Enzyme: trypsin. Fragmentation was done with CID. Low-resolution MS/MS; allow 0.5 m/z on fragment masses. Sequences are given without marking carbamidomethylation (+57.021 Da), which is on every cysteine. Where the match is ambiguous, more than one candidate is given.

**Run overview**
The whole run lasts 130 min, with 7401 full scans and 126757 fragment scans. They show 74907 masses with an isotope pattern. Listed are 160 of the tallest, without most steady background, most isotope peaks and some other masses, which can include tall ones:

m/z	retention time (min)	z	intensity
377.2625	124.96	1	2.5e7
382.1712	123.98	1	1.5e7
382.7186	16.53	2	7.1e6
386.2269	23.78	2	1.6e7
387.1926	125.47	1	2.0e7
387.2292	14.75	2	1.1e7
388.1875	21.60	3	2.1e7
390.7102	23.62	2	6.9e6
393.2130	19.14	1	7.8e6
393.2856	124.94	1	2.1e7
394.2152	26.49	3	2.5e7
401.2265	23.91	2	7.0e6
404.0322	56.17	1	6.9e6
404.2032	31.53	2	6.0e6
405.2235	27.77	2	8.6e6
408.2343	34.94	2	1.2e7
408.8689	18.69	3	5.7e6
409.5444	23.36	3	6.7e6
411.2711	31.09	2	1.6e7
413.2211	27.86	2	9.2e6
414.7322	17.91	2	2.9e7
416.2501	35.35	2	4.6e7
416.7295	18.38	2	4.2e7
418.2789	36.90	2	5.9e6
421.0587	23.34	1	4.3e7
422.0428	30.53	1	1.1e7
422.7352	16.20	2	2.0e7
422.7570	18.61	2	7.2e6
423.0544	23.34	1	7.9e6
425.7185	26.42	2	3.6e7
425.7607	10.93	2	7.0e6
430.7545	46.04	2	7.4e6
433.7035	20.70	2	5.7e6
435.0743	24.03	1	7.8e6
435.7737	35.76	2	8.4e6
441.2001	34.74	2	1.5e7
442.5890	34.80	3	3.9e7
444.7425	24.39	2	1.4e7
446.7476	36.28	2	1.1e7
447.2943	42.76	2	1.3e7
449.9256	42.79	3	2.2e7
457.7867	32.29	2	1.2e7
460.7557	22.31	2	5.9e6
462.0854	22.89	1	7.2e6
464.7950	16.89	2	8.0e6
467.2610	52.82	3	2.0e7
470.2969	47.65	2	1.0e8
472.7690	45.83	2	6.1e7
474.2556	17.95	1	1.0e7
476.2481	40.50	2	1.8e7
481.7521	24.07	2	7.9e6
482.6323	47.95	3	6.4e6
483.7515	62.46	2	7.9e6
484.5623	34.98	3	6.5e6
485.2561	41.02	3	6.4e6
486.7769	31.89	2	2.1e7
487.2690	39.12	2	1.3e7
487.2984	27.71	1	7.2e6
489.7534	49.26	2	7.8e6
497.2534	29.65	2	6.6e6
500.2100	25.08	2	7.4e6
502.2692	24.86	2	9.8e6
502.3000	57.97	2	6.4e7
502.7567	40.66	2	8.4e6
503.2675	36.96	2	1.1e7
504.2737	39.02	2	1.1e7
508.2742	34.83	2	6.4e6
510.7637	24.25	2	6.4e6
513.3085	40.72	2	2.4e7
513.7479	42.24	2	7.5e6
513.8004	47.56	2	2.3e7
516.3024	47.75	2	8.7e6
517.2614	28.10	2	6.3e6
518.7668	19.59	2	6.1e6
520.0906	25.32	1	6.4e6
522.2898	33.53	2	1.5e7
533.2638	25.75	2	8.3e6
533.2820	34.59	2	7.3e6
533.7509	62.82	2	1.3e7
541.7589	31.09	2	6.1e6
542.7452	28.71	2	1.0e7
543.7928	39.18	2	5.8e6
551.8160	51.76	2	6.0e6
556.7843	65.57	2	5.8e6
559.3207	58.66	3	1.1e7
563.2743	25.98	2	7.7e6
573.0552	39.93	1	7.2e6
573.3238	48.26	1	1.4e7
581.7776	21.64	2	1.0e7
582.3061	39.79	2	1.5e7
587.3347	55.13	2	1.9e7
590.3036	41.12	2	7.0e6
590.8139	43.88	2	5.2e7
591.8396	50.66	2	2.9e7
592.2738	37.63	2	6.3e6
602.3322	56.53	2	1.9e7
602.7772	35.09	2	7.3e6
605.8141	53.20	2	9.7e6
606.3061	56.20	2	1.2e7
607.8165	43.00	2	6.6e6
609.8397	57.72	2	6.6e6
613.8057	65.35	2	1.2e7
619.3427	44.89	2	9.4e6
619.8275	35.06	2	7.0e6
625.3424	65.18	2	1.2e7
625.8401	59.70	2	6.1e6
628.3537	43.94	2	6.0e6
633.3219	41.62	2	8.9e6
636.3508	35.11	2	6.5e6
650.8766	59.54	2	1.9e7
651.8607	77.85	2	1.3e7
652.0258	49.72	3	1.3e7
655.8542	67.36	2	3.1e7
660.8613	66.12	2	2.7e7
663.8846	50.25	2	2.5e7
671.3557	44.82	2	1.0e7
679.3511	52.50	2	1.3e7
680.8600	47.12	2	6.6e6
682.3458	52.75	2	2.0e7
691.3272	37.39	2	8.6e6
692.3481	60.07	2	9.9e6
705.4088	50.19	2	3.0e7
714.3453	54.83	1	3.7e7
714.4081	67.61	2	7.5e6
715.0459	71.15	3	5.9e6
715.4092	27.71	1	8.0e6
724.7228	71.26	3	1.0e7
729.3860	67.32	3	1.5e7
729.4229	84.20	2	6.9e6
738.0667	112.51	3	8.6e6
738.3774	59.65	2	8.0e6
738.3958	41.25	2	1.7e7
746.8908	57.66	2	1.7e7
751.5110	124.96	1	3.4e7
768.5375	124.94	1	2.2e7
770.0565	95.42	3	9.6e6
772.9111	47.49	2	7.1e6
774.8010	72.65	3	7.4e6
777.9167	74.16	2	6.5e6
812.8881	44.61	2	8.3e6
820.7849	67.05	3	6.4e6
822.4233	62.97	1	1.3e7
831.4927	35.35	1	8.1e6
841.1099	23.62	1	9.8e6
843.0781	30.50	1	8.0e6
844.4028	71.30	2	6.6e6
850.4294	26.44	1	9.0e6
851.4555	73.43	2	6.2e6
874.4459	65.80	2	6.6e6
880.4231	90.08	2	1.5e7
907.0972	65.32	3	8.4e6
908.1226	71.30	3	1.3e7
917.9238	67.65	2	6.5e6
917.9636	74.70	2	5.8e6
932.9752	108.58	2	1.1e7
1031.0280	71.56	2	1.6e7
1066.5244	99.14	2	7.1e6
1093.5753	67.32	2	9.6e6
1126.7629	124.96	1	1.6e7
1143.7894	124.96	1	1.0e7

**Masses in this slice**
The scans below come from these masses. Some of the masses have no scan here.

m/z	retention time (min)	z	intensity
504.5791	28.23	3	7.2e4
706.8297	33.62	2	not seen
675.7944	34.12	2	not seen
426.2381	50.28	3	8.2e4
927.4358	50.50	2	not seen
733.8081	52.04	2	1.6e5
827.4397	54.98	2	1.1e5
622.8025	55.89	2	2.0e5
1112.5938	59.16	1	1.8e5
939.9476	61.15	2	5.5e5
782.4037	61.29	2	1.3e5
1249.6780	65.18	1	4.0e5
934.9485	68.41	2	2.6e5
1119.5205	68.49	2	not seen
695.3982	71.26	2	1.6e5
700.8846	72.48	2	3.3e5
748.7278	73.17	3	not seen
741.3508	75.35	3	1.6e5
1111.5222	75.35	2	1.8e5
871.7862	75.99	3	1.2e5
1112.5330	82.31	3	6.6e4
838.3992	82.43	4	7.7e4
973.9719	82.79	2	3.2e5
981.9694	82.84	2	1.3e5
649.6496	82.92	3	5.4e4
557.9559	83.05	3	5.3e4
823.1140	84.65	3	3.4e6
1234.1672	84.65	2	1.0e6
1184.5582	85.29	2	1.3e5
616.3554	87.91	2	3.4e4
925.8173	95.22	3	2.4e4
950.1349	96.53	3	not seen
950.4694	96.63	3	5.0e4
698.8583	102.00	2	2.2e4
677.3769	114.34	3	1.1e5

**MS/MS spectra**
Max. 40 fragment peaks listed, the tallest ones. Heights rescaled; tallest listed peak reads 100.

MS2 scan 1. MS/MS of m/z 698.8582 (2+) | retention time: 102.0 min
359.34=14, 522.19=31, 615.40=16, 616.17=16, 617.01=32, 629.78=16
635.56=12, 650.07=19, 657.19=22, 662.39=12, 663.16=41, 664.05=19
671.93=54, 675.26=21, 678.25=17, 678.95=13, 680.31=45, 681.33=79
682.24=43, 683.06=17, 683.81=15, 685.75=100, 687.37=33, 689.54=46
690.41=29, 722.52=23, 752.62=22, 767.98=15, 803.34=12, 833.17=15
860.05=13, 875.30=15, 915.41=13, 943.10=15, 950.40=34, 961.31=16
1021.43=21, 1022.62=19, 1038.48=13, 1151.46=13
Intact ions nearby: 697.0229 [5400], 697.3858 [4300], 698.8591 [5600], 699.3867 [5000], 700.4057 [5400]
Labelled peaks: 522.19 y4, 950.40 y8, 1021.43 y9, 675.26 b6, 875.30 b8, 1038.48 b9, 1151.46 b10, 657.19 b6-H2O, 689.54 prec-H2O++
Suggested sequence: DFLADLEAYLAR (confidence 99%)

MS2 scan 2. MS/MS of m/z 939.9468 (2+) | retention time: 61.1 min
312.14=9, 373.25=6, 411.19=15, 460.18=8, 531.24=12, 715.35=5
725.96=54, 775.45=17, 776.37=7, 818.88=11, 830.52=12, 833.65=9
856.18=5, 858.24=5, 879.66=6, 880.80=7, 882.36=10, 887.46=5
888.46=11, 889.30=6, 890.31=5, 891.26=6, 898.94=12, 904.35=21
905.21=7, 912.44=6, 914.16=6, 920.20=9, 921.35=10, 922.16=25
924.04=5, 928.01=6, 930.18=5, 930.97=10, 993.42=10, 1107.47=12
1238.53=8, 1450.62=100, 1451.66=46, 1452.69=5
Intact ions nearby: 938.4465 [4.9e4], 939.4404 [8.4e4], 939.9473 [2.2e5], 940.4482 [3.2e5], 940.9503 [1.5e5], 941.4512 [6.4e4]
Labelled peaks: 373.25 y3, 460.18 y4, 531.24 y5, 715.35 y7, 830.52 y8, 993.42 y9, 1107.47 y10, 1238.53 y11, 1450.62 y13, 725.96 y13++, 775.45 y14++, 818.88 y15++, 312.14 b3-H2O, 411.19 b4-H2O, 930.97 prec-H2O++, 1451.66 y13 13C
Suggested sequence: LESVPDMNYDALASTPR (confidence 99%)

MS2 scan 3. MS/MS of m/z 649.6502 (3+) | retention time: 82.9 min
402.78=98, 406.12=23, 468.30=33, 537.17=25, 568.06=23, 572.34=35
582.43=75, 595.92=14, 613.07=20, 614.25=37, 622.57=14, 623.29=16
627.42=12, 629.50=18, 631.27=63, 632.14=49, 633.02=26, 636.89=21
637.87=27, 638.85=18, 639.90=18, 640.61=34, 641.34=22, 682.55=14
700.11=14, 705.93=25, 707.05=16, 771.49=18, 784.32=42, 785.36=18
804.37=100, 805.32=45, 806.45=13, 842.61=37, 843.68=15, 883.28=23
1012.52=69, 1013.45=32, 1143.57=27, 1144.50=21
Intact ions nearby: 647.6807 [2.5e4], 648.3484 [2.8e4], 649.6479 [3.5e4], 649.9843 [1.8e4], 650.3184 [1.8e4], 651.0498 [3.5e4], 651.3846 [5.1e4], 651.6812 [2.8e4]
Labelled peaks: 406.12 y3, 537.17 y4, 804.37 y7, 402.78 y7++, 468.30 y8++, 582.43 y10++, 682.55 y12++, 784.32 b7, 883.28 b8, 1012.52 b9, 1143.57 b10, 572.34 b10++, 705.93 b13++, 771.49 b14++, 637.87 y11-H2O++, 785.36 b7 13C, 805.32 y7 13C, 1013.45 b9 13C, 1144.50 b10 13C
Suggested sequence: LELDLAEVEMPGLMACR (confidence 99%)

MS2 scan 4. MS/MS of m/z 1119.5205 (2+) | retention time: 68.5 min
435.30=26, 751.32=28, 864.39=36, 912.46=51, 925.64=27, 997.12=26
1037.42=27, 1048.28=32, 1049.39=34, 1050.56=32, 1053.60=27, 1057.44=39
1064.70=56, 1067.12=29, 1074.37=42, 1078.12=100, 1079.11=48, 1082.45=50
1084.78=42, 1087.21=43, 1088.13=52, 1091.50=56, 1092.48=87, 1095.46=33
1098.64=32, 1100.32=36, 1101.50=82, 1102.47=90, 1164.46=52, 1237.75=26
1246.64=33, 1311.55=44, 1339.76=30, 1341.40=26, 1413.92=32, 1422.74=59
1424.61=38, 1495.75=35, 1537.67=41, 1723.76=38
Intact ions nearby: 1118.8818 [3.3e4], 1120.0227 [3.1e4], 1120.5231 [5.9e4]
Labelled peaks: 435.30 y3, 751.32 y6, 864.39 y7, 1164.46 y10, 1311.55 y11, 1424.61 y12, 1537.67 y13, 1723.76 y15, 1074.37 b10, 1246.64 b12, 1067.12 y19-H2O++, 1057.44 b10-NH3
Suggested sequence: SAENLGELLM(ox)GDQIDNSPYR (confidence 90%)

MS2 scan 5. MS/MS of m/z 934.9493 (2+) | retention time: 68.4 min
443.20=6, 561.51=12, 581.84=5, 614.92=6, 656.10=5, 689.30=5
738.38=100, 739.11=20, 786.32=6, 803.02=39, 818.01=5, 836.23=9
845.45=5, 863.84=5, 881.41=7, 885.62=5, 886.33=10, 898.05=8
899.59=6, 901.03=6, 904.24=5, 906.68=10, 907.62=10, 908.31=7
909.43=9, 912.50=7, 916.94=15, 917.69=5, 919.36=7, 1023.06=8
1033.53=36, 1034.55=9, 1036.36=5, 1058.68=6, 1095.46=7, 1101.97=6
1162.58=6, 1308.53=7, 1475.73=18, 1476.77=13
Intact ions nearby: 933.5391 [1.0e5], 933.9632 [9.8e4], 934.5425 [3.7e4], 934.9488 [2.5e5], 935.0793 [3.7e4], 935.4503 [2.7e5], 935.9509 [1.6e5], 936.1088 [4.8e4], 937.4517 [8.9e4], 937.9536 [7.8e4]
Labelled peaks: 1033.53 y9, 1162.58 y10, 581.84 y10++, 1475.73 y13, 738.38 y13++, 803.02 y14++, 836.23 b7, 1308.53 b11, 919.36 y8-NH3, 689.30 b6-H2O, 1034.55 y9 13C, 1476.77 y13 13C
Suggested sequence: TYEPSEEPFDISLVSR (confidence 90%)

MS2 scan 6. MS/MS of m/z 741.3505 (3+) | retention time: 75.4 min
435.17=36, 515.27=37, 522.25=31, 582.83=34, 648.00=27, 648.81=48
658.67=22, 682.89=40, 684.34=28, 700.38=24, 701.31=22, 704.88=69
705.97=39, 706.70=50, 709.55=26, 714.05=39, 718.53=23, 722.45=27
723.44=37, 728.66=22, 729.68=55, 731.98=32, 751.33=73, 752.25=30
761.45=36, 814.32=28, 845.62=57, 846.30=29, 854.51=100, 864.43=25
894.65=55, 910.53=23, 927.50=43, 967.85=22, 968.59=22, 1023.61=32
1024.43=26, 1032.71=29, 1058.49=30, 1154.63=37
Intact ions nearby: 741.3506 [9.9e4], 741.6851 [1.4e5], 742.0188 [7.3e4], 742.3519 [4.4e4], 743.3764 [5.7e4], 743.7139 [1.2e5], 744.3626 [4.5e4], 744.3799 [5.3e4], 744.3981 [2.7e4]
Relative to scan 4, this peptide measures about 16.00 Da lighter. Shared peaks include scan 4's y3, y6 and y7. Shifted by that mass: that scan's b10 to 1058.49.
Labelled peaks: 435.17 y3, 522.25 y4, 751.33 y6, 864.43 y7, 582.83 y10++, 704.88 y12++, 761.45 y13++, 854.51 y15++, 967.85 y17++, 1032.71 y18++, 515.27 b5, 814.32 b8, 927.50 b9, 1058.49 b10, 894.65 b17++, 684.34 b7-NH3, 910.53 b9-NH3, 752.25 y6 13C
Suggested sequence: SAENLGELLMGDQIDNSPYR (confidence 99%)

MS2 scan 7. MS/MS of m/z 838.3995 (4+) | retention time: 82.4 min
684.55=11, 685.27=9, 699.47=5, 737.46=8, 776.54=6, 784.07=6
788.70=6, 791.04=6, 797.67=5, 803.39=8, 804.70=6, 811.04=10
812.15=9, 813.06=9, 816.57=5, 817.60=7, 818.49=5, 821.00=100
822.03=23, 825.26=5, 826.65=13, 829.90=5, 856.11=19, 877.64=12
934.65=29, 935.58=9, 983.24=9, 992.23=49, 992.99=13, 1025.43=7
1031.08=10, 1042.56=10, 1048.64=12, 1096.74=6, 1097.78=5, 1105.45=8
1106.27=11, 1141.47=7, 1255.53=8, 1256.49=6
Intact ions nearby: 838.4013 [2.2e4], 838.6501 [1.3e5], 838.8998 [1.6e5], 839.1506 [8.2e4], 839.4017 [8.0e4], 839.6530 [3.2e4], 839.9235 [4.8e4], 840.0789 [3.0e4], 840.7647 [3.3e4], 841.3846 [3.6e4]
Labelled peaks: 821.00 y15++, 877.64 y16++, 934.65 y17++, 992.23 y18++, 1048.64 y19++, 1105.45 y20++, 1031.08 y28+++, 1042.56 b9, 1141.47 b10, 1255.53 b11, 856.11 b15++, 1256.49 b11 13C
Suggested sequence: FLYLM(ox)GADDVNLDNLPADAFVVYQGHHGDK (confidence 90%)

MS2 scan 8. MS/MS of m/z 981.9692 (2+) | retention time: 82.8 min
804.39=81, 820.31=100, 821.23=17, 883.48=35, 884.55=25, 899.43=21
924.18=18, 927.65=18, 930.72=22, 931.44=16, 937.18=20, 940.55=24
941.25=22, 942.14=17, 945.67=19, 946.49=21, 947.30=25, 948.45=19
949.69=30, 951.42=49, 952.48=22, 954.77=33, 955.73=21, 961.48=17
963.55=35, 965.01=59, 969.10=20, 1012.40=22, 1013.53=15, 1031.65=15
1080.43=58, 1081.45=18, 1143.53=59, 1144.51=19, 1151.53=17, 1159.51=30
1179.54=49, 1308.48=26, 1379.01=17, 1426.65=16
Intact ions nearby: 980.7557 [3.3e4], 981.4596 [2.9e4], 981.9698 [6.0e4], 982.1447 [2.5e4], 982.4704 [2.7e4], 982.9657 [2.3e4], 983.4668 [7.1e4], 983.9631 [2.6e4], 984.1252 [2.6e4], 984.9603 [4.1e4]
Labelled peaks: 820.31 y7, 951.42 y8, 1080.43 y9, 1179.54 y10, 1308.48 y11, 804.39 y14++, 883.48 b8, 1012.40 b9, 1143.53 b10, 821.23 y7 13C, 884.55 b8 13C, 952.48 y8 13C, 1013.53 b9 13C, 1081.45 y9 13C, 1144.51 b10 13C
Suggested sequence: LELDLAEVEMPGLM(ox)ACR (confidence 50%); alternatively LELDLAEVEM(ox)PGLMACR (confidence 40%)

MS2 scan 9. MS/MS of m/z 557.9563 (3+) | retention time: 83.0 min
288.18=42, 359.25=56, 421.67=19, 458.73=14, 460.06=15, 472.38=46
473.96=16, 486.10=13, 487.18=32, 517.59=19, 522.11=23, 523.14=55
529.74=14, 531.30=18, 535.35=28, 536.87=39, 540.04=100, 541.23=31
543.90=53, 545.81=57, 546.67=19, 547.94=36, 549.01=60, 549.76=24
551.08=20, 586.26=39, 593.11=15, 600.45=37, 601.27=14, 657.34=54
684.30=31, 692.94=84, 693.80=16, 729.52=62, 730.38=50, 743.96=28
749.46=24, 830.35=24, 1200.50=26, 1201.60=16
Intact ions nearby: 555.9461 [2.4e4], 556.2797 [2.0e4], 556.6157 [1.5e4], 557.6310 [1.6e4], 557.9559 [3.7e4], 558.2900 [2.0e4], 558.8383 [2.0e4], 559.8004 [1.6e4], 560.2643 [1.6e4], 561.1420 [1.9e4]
Labelled peaks: 288.18 y2, 359.25 y3, 600.45 y5, 729.52 y6, 421.67 y7++, 486.10 y8++, 543.90 y9++, 593.11 y10++, 743.96 y13++, 487.18 b5, 586.26 b6, 830.35 b8, 536.87 b10++, 1200.50 b11, 657.34 b12++, 692.94 b13++, 749.46 b14++, 472.38 y4 or b9++, 601.27 y5 13C, 1201.60 b11 13C
Suggested sequence: ANSDVVDEIEQLALR (confidence 99%)

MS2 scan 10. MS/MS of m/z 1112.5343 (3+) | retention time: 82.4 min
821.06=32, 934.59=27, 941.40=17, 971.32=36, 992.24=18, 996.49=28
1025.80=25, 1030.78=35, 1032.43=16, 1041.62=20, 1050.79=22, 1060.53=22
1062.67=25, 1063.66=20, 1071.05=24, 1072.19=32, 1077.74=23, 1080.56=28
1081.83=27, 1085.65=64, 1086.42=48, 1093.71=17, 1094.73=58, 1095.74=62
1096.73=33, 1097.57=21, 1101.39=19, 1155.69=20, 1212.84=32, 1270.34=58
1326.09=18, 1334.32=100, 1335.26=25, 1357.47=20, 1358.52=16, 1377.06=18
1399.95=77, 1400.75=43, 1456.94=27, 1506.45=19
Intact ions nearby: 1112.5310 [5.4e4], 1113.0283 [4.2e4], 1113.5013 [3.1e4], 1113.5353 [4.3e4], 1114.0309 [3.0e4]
Labelled peaks: 941.40 y8, 1357.47 y12, 821.06 y15++, 934.59 y17++, 992.24 y18++, 1212.84 y22++, 1270.34 y23++, 1334.32 y25++, 1399.95 y26++, 971.32 y27+++, 1358.52 y12 13C
Suggested sequence: FLYLMGADDVNLDNLPADAFVVYQGHHGDK isolated at M+1 (confidence 85%)

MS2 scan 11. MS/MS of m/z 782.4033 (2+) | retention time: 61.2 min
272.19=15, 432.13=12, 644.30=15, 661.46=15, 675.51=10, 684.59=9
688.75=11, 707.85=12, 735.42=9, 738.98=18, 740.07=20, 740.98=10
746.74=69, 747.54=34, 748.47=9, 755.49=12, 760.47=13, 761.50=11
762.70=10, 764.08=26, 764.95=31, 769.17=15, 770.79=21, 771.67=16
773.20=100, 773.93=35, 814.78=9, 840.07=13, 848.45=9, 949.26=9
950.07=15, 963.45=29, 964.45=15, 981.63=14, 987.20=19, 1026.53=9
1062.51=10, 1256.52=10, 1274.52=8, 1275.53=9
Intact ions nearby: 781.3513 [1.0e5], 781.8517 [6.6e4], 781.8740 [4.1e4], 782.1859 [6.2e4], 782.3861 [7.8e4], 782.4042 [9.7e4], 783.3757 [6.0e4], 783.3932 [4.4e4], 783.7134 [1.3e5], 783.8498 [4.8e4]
Labelled peaks: 644.30 y6, 848.45 y8, 963.45 y9, 1062.51 y10, 675.51 y13++, 964.45 y9 13C
Suggested sequence: ITATDVDGFANALQK (confidence 90%)

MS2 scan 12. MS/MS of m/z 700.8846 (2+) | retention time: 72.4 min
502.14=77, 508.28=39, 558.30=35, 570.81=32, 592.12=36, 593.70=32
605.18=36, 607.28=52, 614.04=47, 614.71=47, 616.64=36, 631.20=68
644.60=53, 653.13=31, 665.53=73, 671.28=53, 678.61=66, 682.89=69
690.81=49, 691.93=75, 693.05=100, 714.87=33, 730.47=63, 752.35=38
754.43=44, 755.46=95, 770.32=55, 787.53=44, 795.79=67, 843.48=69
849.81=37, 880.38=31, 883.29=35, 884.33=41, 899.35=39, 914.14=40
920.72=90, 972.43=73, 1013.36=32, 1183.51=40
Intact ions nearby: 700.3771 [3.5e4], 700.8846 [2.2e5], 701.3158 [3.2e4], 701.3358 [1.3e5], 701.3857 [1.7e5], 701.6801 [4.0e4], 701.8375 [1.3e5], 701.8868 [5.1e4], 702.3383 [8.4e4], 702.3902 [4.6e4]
Labelled peaks: 502.14 y5, 631.20 y6, 843.48 y8, 972.43 y9, 558.30 b5, 671.28 b6, 770.32 b7, 899.35 b8, 1013.36 b9, 1183.51 b11, 752.35 b7-H2O, 691.93 prec-H2O++
Suggested sequence: DLSLELVENGLAK (confidence 99%)

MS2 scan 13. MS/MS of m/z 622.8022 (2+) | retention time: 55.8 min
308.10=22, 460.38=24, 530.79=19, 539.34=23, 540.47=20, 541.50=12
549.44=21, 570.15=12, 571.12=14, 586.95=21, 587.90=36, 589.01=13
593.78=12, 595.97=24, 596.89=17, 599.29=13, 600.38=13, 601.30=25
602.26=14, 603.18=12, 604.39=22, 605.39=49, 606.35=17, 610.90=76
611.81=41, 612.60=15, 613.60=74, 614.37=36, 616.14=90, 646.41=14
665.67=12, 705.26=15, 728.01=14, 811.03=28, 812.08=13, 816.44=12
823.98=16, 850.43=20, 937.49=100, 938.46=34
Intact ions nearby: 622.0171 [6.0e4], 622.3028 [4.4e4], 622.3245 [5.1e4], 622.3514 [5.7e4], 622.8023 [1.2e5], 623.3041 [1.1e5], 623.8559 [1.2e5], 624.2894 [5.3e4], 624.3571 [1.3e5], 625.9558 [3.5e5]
Labelled peaks: 646.41 y6, 850.43 y8, 937.49 y9, 549.44 y10++, 308.10 b2, 599.29 b5, 613.60 prec-H2O++, 938.46 y9 13C
Suggested sequence: FCSGFDVLTAK (confidence 90%)

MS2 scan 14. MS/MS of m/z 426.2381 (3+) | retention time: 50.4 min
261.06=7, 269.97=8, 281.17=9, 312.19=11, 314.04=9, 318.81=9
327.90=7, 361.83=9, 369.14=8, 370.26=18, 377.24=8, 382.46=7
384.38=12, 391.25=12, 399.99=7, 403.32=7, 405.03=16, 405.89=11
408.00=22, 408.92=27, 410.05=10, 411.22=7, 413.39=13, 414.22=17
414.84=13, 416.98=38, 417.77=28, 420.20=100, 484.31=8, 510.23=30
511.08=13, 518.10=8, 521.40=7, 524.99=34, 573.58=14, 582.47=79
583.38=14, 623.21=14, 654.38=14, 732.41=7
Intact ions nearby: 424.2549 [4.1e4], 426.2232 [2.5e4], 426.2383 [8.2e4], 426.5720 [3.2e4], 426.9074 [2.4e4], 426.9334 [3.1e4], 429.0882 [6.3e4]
Labelled peaks: none made
Suggested sequence: no confident match

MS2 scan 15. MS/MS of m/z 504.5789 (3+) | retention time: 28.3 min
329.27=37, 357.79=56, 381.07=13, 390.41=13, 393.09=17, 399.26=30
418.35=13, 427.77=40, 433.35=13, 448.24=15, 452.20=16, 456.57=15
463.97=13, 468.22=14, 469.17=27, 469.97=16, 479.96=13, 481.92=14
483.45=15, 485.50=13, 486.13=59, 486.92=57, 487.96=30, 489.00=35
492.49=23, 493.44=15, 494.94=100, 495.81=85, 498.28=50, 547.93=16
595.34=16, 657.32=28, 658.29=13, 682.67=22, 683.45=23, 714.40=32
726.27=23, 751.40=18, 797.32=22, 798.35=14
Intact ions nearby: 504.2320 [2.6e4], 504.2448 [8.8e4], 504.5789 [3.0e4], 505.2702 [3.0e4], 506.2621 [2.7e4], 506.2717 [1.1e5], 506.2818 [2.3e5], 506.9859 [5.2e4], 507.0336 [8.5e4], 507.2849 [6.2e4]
Labelled peaks: 657.32 y6, 329.27 y6++, 714.40 y7, 357.79 y7++, 595.34 b5, 726.27 b6, 797.32 b7, 399.26 b7++, 427.77 b8++, 452.20 a4, 393.09 b3 or y8++, 498.28 prec-H2O+++, 658.29 y6 13C, 798.35 b7 13C
Suggested sequence: KTYSDMAGPENAVK isolated at M+1 (confidence 99%)

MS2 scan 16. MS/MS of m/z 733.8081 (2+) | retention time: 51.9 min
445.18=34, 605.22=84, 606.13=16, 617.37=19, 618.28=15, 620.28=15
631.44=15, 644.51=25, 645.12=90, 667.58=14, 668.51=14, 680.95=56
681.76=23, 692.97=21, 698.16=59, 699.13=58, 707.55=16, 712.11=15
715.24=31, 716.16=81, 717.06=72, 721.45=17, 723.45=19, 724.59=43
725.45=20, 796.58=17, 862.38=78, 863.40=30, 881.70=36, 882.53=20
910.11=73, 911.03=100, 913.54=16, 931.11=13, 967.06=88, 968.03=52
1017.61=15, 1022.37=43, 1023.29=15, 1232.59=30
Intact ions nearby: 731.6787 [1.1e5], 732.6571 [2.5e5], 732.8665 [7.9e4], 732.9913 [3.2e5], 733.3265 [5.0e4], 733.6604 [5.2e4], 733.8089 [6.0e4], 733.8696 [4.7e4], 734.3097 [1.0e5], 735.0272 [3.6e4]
Labelled peaks: 445.18 y4, 862.38 y8, 1022.37 b9, 1232.59 b11, 605.22 y5 or b5, 724.59 prec-H2O++, 863.40 y8 13C, 1023.29 b9 13C
Suggested sequence: EQEAFEGACPISE (confidence 90%)

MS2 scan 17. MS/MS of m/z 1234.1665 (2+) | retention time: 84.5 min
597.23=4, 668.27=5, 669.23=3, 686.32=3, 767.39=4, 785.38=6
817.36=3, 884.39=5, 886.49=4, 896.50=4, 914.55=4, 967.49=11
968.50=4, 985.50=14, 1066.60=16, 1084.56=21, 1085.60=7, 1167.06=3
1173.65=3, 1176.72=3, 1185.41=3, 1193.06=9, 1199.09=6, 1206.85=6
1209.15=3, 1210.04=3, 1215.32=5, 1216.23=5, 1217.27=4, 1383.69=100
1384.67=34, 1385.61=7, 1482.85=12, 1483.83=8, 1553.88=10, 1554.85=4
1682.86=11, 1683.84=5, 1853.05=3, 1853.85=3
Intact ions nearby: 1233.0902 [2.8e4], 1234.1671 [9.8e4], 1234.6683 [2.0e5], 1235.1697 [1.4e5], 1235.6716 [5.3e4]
Labelled peaks: 817.36 y7, 1173.65 y10, 1383.69 y12, 1482.85 y13, 1553.88 y14, 1682.86 y15, 1853.05 y17, 686.32 b7, 785.38 b8, 914.55 b9, 985.50 b10, 1084.56 b11, 597.23 b6-H2O, 668.27 b7-H2O, 767.39 b8-H2O, 896.50 b9-H2O, 967.49 b10-H2O, 1066.60 b11-H2O, 886.49 a9, 1085.60 b11 13C, 1384.67 y12 13C, 1483.83 y13 13C, 1554.85 y14 13C, 1683.84 y15 13C, 1853.85 y17 13C
Suggested sequence: SITDVVAVEAVPLDQIDQSLVQK (confidence 90%)

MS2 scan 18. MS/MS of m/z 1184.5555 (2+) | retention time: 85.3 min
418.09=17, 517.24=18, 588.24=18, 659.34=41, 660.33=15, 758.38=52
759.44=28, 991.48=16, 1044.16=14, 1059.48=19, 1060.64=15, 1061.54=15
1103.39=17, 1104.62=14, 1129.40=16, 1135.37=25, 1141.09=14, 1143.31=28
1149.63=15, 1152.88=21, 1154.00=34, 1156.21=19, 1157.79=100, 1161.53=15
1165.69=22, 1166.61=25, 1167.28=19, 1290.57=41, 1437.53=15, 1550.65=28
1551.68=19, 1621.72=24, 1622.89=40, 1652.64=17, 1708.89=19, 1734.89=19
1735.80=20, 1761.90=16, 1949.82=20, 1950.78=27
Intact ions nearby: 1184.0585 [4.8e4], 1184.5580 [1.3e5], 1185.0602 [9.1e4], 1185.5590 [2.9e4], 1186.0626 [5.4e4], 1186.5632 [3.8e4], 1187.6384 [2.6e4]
Labelled peaks: 991.48 y9, 1290.57 y12, 1437.53 y13, 1652.64 y15, 1135.37 b9, 659.34 y6-NH3, 660.33 y6-NH3 13C
Suggested sequence: LYEYFSQFGEIEEGPLGFDK (confidence 90%)

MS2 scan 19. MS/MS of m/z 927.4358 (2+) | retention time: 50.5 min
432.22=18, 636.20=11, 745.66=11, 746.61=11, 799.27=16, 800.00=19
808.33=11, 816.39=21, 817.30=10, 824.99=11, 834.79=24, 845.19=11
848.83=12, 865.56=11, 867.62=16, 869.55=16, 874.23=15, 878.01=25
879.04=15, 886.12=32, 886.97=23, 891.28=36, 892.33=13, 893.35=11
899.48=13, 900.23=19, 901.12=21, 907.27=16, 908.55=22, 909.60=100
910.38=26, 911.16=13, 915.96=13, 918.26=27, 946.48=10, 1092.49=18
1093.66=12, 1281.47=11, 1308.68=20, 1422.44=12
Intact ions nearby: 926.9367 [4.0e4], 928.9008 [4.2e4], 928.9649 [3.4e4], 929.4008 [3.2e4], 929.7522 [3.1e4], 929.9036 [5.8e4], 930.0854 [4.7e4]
Labelled peaks: 816.39 y8, 1092.49 y10, 1308.68 y12, 908.55 b9, 891.28 b9-NH3, 918.26 prec-H2O++, 817.30 y8 13C, 892.33 b9-NH3 13C, 1093.66 y10 13C
Suggested sequence: GQSSGQDTFEGATVLEAR isolated at M+1 (confidence 55%)

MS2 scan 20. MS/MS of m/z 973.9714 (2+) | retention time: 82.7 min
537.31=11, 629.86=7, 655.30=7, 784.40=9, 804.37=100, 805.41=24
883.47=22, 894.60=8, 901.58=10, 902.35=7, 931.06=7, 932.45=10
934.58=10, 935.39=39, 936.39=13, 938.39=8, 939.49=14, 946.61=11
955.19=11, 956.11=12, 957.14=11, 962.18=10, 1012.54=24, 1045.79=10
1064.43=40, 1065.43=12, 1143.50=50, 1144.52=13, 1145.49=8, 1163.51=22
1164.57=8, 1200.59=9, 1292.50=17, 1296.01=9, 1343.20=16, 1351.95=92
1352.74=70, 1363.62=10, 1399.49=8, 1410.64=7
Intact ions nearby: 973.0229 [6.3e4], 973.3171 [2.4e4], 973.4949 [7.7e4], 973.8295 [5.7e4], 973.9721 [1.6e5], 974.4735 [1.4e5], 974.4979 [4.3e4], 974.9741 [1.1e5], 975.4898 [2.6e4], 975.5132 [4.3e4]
Same neutral mass as scan 3, at another charge and at about the same time. The peaks in common include that scan's b7, b8, b9, b10, y4 and y7.
Labelled peaks: 537.31 y4, 804.37 y7, 935.39 y8, 1064.43 y9, 1163.51 y10, 1292.50 y11, 1363.62 y12, 655.30 b6, 784.40 b7, 883.47 b8, 1012.54 b9, 1143.50 b10, 1410.64 b13, 805.41 y7 13C, 936.39 y8 13C, 1065.43 y9 13C, 1144.52 b10 13C, 1164.57 y10 13C
Suggested sequence: LELDLAEVEMPGLMACR (confidence 90%)

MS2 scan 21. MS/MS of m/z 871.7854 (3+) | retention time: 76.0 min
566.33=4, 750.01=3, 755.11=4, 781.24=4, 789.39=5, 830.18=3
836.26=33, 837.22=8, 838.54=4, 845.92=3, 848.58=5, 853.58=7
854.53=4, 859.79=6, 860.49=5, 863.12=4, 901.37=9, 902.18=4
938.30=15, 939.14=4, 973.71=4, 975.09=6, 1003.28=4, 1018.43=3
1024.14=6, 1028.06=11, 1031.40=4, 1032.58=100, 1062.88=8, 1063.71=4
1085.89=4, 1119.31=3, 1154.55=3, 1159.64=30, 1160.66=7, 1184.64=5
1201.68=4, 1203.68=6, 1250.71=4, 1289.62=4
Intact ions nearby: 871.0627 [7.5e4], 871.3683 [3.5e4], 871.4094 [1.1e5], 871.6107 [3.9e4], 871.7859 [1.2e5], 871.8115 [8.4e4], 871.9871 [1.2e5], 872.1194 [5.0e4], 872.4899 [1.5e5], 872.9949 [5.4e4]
Labelled peaks: 860.49 y8, 845.92 y17++, 836.26 b8, 755.11 b15++, 1184.64 b24++, 837.22 b8 13C
Suggested sequence: SHLASVLQSLSQAEGSSAESITALAR (confidence 80%)

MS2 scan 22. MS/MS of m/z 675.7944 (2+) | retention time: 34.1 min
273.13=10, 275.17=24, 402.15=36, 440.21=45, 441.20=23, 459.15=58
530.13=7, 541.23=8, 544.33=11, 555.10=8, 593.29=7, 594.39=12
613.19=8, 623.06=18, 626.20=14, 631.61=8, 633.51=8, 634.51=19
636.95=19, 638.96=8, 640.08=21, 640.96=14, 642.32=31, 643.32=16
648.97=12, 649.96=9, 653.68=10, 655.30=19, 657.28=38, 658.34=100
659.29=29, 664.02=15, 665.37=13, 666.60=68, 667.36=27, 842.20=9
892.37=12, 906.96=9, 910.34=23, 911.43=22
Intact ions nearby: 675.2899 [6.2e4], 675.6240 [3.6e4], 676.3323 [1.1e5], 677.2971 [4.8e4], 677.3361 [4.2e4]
Labelled peaks: 440.21 y4, 541.23 y5, 544.33 y10++, 910.34 b8, 594.39 y6-H2O, 892.37 b8-H2O, 666.60 prec-H2O++
Suggested sequence: DFEEGCATPPAR isolated at M+1 (confidence 55%)

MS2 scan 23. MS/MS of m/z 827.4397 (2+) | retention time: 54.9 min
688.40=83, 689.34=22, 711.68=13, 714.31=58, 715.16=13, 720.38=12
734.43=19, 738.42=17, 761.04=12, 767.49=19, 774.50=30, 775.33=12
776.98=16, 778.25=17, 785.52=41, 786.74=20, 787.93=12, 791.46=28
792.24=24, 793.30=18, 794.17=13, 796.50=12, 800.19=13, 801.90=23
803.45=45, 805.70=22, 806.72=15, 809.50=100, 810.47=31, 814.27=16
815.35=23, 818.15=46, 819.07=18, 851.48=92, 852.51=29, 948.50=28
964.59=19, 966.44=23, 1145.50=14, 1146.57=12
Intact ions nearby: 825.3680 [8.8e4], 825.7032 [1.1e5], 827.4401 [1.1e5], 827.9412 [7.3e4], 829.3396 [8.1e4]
Labelled peaks: 688.40 y6, 851.48 y7, 964.59 y8, 720.38 y13++, 803.45 b8, 966.44 b9, 948.50 b9-H2O, 818.15 prec-H2O++, 689.34 y6 13C, 852.51 y7 13C
Suggested sequence: ITTEGSTIYPPYALK (confidence 90%)

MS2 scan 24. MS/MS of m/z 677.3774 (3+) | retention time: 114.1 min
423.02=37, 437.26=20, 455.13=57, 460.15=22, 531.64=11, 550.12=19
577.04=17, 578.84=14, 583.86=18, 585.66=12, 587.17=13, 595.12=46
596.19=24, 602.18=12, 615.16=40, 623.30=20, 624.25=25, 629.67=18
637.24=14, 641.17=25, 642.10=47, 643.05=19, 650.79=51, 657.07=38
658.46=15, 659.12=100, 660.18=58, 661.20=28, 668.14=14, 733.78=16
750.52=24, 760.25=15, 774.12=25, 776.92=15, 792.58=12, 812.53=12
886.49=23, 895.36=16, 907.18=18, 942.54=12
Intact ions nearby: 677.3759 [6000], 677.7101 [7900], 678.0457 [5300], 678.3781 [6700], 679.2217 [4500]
Labelled peaks: 460.15 y5, 886.49 y9, 774.12 y15++, 895.36 y17++, 760.25 b7, 629.67 b12++, 750.52 b14++, 907.18 b18++, 942.54 b19++
Suggested sequence: AAVLEYLAAELLELAGNAAK (confidence 65%)

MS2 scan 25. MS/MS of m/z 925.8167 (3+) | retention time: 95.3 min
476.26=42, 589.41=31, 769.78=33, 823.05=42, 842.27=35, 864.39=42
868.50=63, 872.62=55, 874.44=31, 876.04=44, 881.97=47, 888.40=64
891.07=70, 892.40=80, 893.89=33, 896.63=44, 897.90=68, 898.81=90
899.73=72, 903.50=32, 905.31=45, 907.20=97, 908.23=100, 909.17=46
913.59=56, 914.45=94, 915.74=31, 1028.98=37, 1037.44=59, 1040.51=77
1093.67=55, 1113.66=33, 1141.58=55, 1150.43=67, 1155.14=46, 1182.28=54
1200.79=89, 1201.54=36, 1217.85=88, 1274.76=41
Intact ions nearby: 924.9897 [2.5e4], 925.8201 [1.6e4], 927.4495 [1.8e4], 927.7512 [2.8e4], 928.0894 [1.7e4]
Labelled peaks: 476.26 y4, 589.41 y5, 1182.28 y22++, 1217.85 y23++, 842.27 b16++, 1037.44 b20++, 1093.67 b21++, 1150.43 b22++, 1200.79 b23++
Suggested sequence: NLLAASDDGLLHIYDADGFALLTSLR isolated at M+1 (confidence 40%); alternatively NLLAASDDGLLHLYDADGFALLTSLR isolated at M+1 (confidence 40%)

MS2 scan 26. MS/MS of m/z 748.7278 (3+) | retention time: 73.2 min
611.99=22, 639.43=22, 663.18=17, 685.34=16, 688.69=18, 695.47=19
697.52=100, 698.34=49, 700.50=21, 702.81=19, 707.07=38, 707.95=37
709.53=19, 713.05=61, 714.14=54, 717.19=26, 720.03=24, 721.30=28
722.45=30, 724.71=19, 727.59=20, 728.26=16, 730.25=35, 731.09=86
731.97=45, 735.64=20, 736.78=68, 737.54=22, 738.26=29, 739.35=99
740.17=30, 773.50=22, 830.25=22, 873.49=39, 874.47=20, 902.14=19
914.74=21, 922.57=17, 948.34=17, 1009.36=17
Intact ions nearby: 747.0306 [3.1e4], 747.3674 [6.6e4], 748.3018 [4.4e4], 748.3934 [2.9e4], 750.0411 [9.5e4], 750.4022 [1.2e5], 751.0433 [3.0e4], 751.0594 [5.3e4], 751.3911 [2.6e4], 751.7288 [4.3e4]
Labelled peaks: 685.34 y5, 717.19 y12++, 773.50 y13++, 830.25 y14++, 873.49 y15++, 922.57 b8-H2O
Suggested sequence: QQLQSLLETLSSTEPHYIR isolated at M+1 (confidence 75%)

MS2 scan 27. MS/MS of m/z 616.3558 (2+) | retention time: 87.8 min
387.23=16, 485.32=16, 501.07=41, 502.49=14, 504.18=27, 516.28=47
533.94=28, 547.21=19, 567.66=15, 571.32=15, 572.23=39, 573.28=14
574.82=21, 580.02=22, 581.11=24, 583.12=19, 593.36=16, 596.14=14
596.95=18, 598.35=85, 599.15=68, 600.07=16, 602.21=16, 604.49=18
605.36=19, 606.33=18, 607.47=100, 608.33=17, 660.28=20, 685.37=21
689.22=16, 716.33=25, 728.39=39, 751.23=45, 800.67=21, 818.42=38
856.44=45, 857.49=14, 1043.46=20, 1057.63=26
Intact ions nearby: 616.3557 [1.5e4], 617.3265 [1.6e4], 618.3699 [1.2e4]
Labelled peaks: 387.23 y3, 516.28 y4, 728.39 y6, 856.44 y8, 485.32 y9++, 504.18 b5, 716.33 b7, 1057.63 b10, 607.47 prec-H2O++, 857.49 y8 13C
Suggested sequence: FDIGALVELVR (confidence 99%)

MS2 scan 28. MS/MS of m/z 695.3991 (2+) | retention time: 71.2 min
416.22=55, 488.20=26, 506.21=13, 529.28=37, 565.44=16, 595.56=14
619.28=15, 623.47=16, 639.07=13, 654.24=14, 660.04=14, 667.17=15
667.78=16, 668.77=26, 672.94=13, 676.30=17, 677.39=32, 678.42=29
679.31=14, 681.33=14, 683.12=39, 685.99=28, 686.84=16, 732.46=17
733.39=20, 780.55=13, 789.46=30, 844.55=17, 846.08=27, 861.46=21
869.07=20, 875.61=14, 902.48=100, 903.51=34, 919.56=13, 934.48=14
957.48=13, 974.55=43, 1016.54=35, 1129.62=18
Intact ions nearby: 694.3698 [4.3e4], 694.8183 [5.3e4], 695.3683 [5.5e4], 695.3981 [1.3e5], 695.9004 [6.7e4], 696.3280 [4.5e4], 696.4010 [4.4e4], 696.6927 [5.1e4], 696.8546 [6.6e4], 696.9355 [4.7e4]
Labelled peaks: 416.22 y4, 529.28 y5, 902.48 y8, 1016.54 y9, 1129.62 y10, 565.44 y10++, 639.07 y11++, 488.20 b4, 861.46 b7, 974.55 b8, 681.33 b6-NH3, 957.48 b8-NH3, 903.51 y8 13C
Suggested sequence: IFLNPLYLPGSR (confidence 90%)

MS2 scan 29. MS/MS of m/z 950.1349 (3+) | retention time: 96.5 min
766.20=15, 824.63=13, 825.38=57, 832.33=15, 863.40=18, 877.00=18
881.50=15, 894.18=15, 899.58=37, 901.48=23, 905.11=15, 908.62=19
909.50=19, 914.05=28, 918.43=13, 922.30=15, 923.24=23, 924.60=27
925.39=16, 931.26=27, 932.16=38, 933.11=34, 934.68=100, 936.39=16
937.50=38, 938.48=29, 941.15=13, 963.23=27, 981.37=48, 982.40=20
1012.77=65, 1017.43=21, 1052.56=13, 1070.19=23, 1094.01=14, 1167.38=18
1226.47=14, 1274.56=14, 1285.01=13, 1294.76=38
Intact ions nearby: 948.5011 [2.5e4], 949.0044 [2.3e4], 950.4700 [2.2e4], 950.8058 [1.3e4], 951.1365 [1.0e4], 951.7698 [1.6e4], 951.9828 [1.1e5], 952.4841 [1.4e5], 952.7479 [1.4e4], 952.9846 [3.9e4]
Labelled peaks: 825.38 y7, 981.37 y9, 1167.38 y11, 934.68 b18++, 1012.77 b20++, 1094.01 b21++, 924.60 b8 or y8, 963.23 b19++ or y19++, 1052.56 y10 or b10, 982.40 y9 13C
Suggested sequence: DLFHAVQIAGVLACSVDAGVYDDVASR (confidence 90%)

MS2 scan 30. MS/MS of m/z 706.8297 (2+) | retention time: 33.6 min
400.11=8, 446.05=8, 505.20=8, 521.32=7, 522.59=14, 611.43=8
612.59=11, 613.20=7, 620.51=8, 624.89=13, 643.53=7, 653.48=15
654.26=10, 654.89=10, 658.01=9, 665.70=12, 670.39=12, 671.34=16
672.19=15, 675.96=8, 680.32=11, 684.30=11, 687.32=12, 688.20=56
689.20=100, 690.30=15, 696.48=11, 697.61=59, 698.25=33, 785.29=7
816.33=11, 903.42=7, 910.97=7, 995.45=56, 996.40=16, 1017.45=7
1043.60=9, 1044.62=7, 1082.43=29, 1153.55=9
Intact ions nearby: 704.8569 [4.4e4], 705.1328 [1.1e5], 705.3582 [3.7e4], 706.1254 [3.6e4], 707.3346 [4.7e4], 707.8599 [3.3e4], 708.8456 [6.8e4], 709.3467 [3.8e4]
Labelled peaks: 684.30 y6, 785.29 y7, 995.45 y9, 1082.43 y10, 1153.55 y11, 613.20 y12++, 400.11 b5-H2O, 697.61 prec-H2O++, 996.40 y9 13C
Suggested sequence: STAASPLTDDGYSK (confidence 90%)

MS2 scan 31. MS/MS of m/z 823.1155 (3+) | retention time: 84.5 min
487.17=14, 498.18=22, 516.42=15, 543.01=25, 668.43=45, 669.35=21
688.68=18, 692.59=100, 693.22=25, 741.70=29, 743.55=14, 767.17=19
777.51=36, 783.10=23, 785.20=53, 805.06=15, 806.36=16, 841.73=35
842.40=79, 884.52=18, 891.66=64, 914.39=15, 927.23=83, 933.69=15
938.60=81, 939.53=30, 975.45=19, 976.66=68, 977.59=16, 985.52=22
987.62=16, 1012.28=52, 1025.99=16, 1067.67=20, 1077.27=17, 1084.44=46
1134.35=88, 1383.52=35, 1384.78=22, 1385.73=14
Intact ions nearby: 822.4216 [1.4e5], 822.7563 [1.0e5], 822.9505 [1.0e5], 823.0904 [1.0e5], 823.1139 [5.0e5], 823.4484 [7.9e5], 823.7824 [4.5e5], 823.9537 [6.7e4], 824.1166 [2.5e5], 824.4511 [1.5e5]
The same neutral mass as scan 17, at another charge and at about the same time. Shared peaks include scan 17's b8, b9, b10, b11 and y12.
Labelled peaks: 487.17 y4, 1383.52 y12, 692.59 y12++, 741.70 y13++, 777.51 y14++, 842.40 y15++, 891.66 y16++, 927.23 y17++, 976.66 y18++, 1025.99 y19++, 1134.35 y21++, 785.20 b8, 914.39 b9, 985.52 b10, 1084.44 b11, 543.01 b11++, 498.18 b5-H2O, 767.17 b8-H2O, 938.60 b18-H2O++
Suggested sequence: SITDVVAVEAVPLDQIDQSLVQK (confidence 90%)

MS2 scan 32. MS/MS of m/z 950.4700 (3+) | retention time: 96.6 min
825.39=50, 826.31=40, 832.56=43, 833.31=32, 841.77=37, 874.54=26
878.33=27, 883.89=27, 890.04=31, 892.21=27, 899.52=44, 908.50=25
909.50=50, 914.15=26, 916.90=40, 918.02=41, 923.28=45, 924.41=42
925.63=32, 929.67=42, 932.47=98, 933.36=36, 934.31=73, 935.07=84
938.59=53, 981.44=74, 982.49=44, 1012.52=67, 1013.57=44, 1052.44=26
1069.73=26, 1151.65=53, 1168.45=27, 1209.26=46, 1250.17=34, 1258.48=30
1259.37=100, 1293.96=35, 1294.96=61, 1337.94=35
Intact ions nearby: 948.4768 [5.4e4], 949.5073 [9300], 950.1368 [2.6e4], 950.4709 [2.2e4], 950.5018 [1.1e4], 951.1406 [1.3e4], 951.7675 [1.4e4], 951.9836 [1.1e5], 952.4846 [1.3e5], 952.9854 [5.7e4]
Labelled peaks: 825.39 y7, 981.44 y9, 1052.44 y10, 1168.45 y23++, 1012.52 b20++, 1209.26 b23++, 1337.94 b26++, 1151.65 b11 or b22++, 982.49 y9 13C
Suggested sequence: DLFHAVQIAGVLACSVDAGVYDDVASR isolated at M+1 (confidence 90%)

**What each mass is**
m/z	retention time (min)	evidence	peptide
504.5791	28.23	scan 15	KTYSDMAGPENAVK isolated at M+1
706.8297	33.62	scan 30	STAASPLTDDGYSK
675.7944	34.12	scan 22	DFEEGCATPPAR isolated at M+1 (uncertain)
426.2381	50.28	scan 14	not assigned
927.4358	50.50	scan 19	GQSSGQDTFEGATVLEAR isolated at M+1 (uncertain)
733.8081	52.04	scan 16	EQEAFEGACPISE
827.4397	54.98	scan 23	ITTEGSTIYPPYALK
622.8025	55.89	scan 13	FCSGFDVLTAK
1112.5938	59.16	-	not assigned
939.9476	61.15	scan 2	LESVPDMNYDALASTPR
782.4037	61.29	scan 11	ITATDVDGFANALQK
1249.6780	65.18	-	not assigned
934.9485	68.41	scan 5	TYEPSEEPFDISLVSR
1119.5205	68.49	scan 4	SAENLGELLM(ox)GDQIDNSPYR
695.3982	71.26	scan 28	IFLNPLYLPGSR
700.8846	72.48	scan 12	DLSLELVENGLAK
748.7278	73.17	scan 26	QQLQSLLETLSSTEPHYIR isolated at M+1 (uncertain)
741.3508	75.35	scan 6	SAENLGELLMGDQIDNSPYR
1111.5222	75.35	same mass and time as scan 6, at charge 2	SAENLGELLMGDQIDNSPYR
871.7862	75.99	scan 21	SHLASVLQSLSQAEGSSAESITALAR (uncertain)
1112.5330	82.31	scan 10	FLYLMGADDVNLDNLPADAFVVYQGHHGDK isolated at M+1
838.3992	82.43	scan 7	FLYLM(ox)GADDVNLDNLPADAFVVYQGHHGDK
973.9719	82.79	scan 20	LELDLAEVEMPGLMACR
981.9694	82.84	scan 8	LELDLAEVEMPGLM(ox)ACR (site uncertain)
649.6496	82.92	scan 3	LELDLAEVEMPGLMACR
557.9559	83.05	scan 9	ANSDVVDEIEQLALR
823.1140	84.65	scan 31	SITDVVAVEAVPLDQIDQSLVQK
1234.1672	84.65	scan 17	SITDVVAVEAVPLDQIDQSLVQK
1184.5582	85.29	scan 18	LYEYFSQFGEIEEGPLGFDK
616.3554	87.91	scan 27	FDIGALVELVR
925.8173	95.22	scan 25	NLLAASDDGLLHIYDADGFALLTSLR isolated at M+1 (only a guess)
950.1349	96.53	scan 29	DLFHAVQIAGVLACSVDAGVYDDVASR
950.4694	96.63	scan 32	DLFHAVQIAGVLACSVDAGVYDDVASR isolated at M+1
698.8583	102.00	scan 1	DFLADLEAYLAR
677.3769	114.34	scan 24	AAVLEYLAAELLELAGNAAK (uncertain)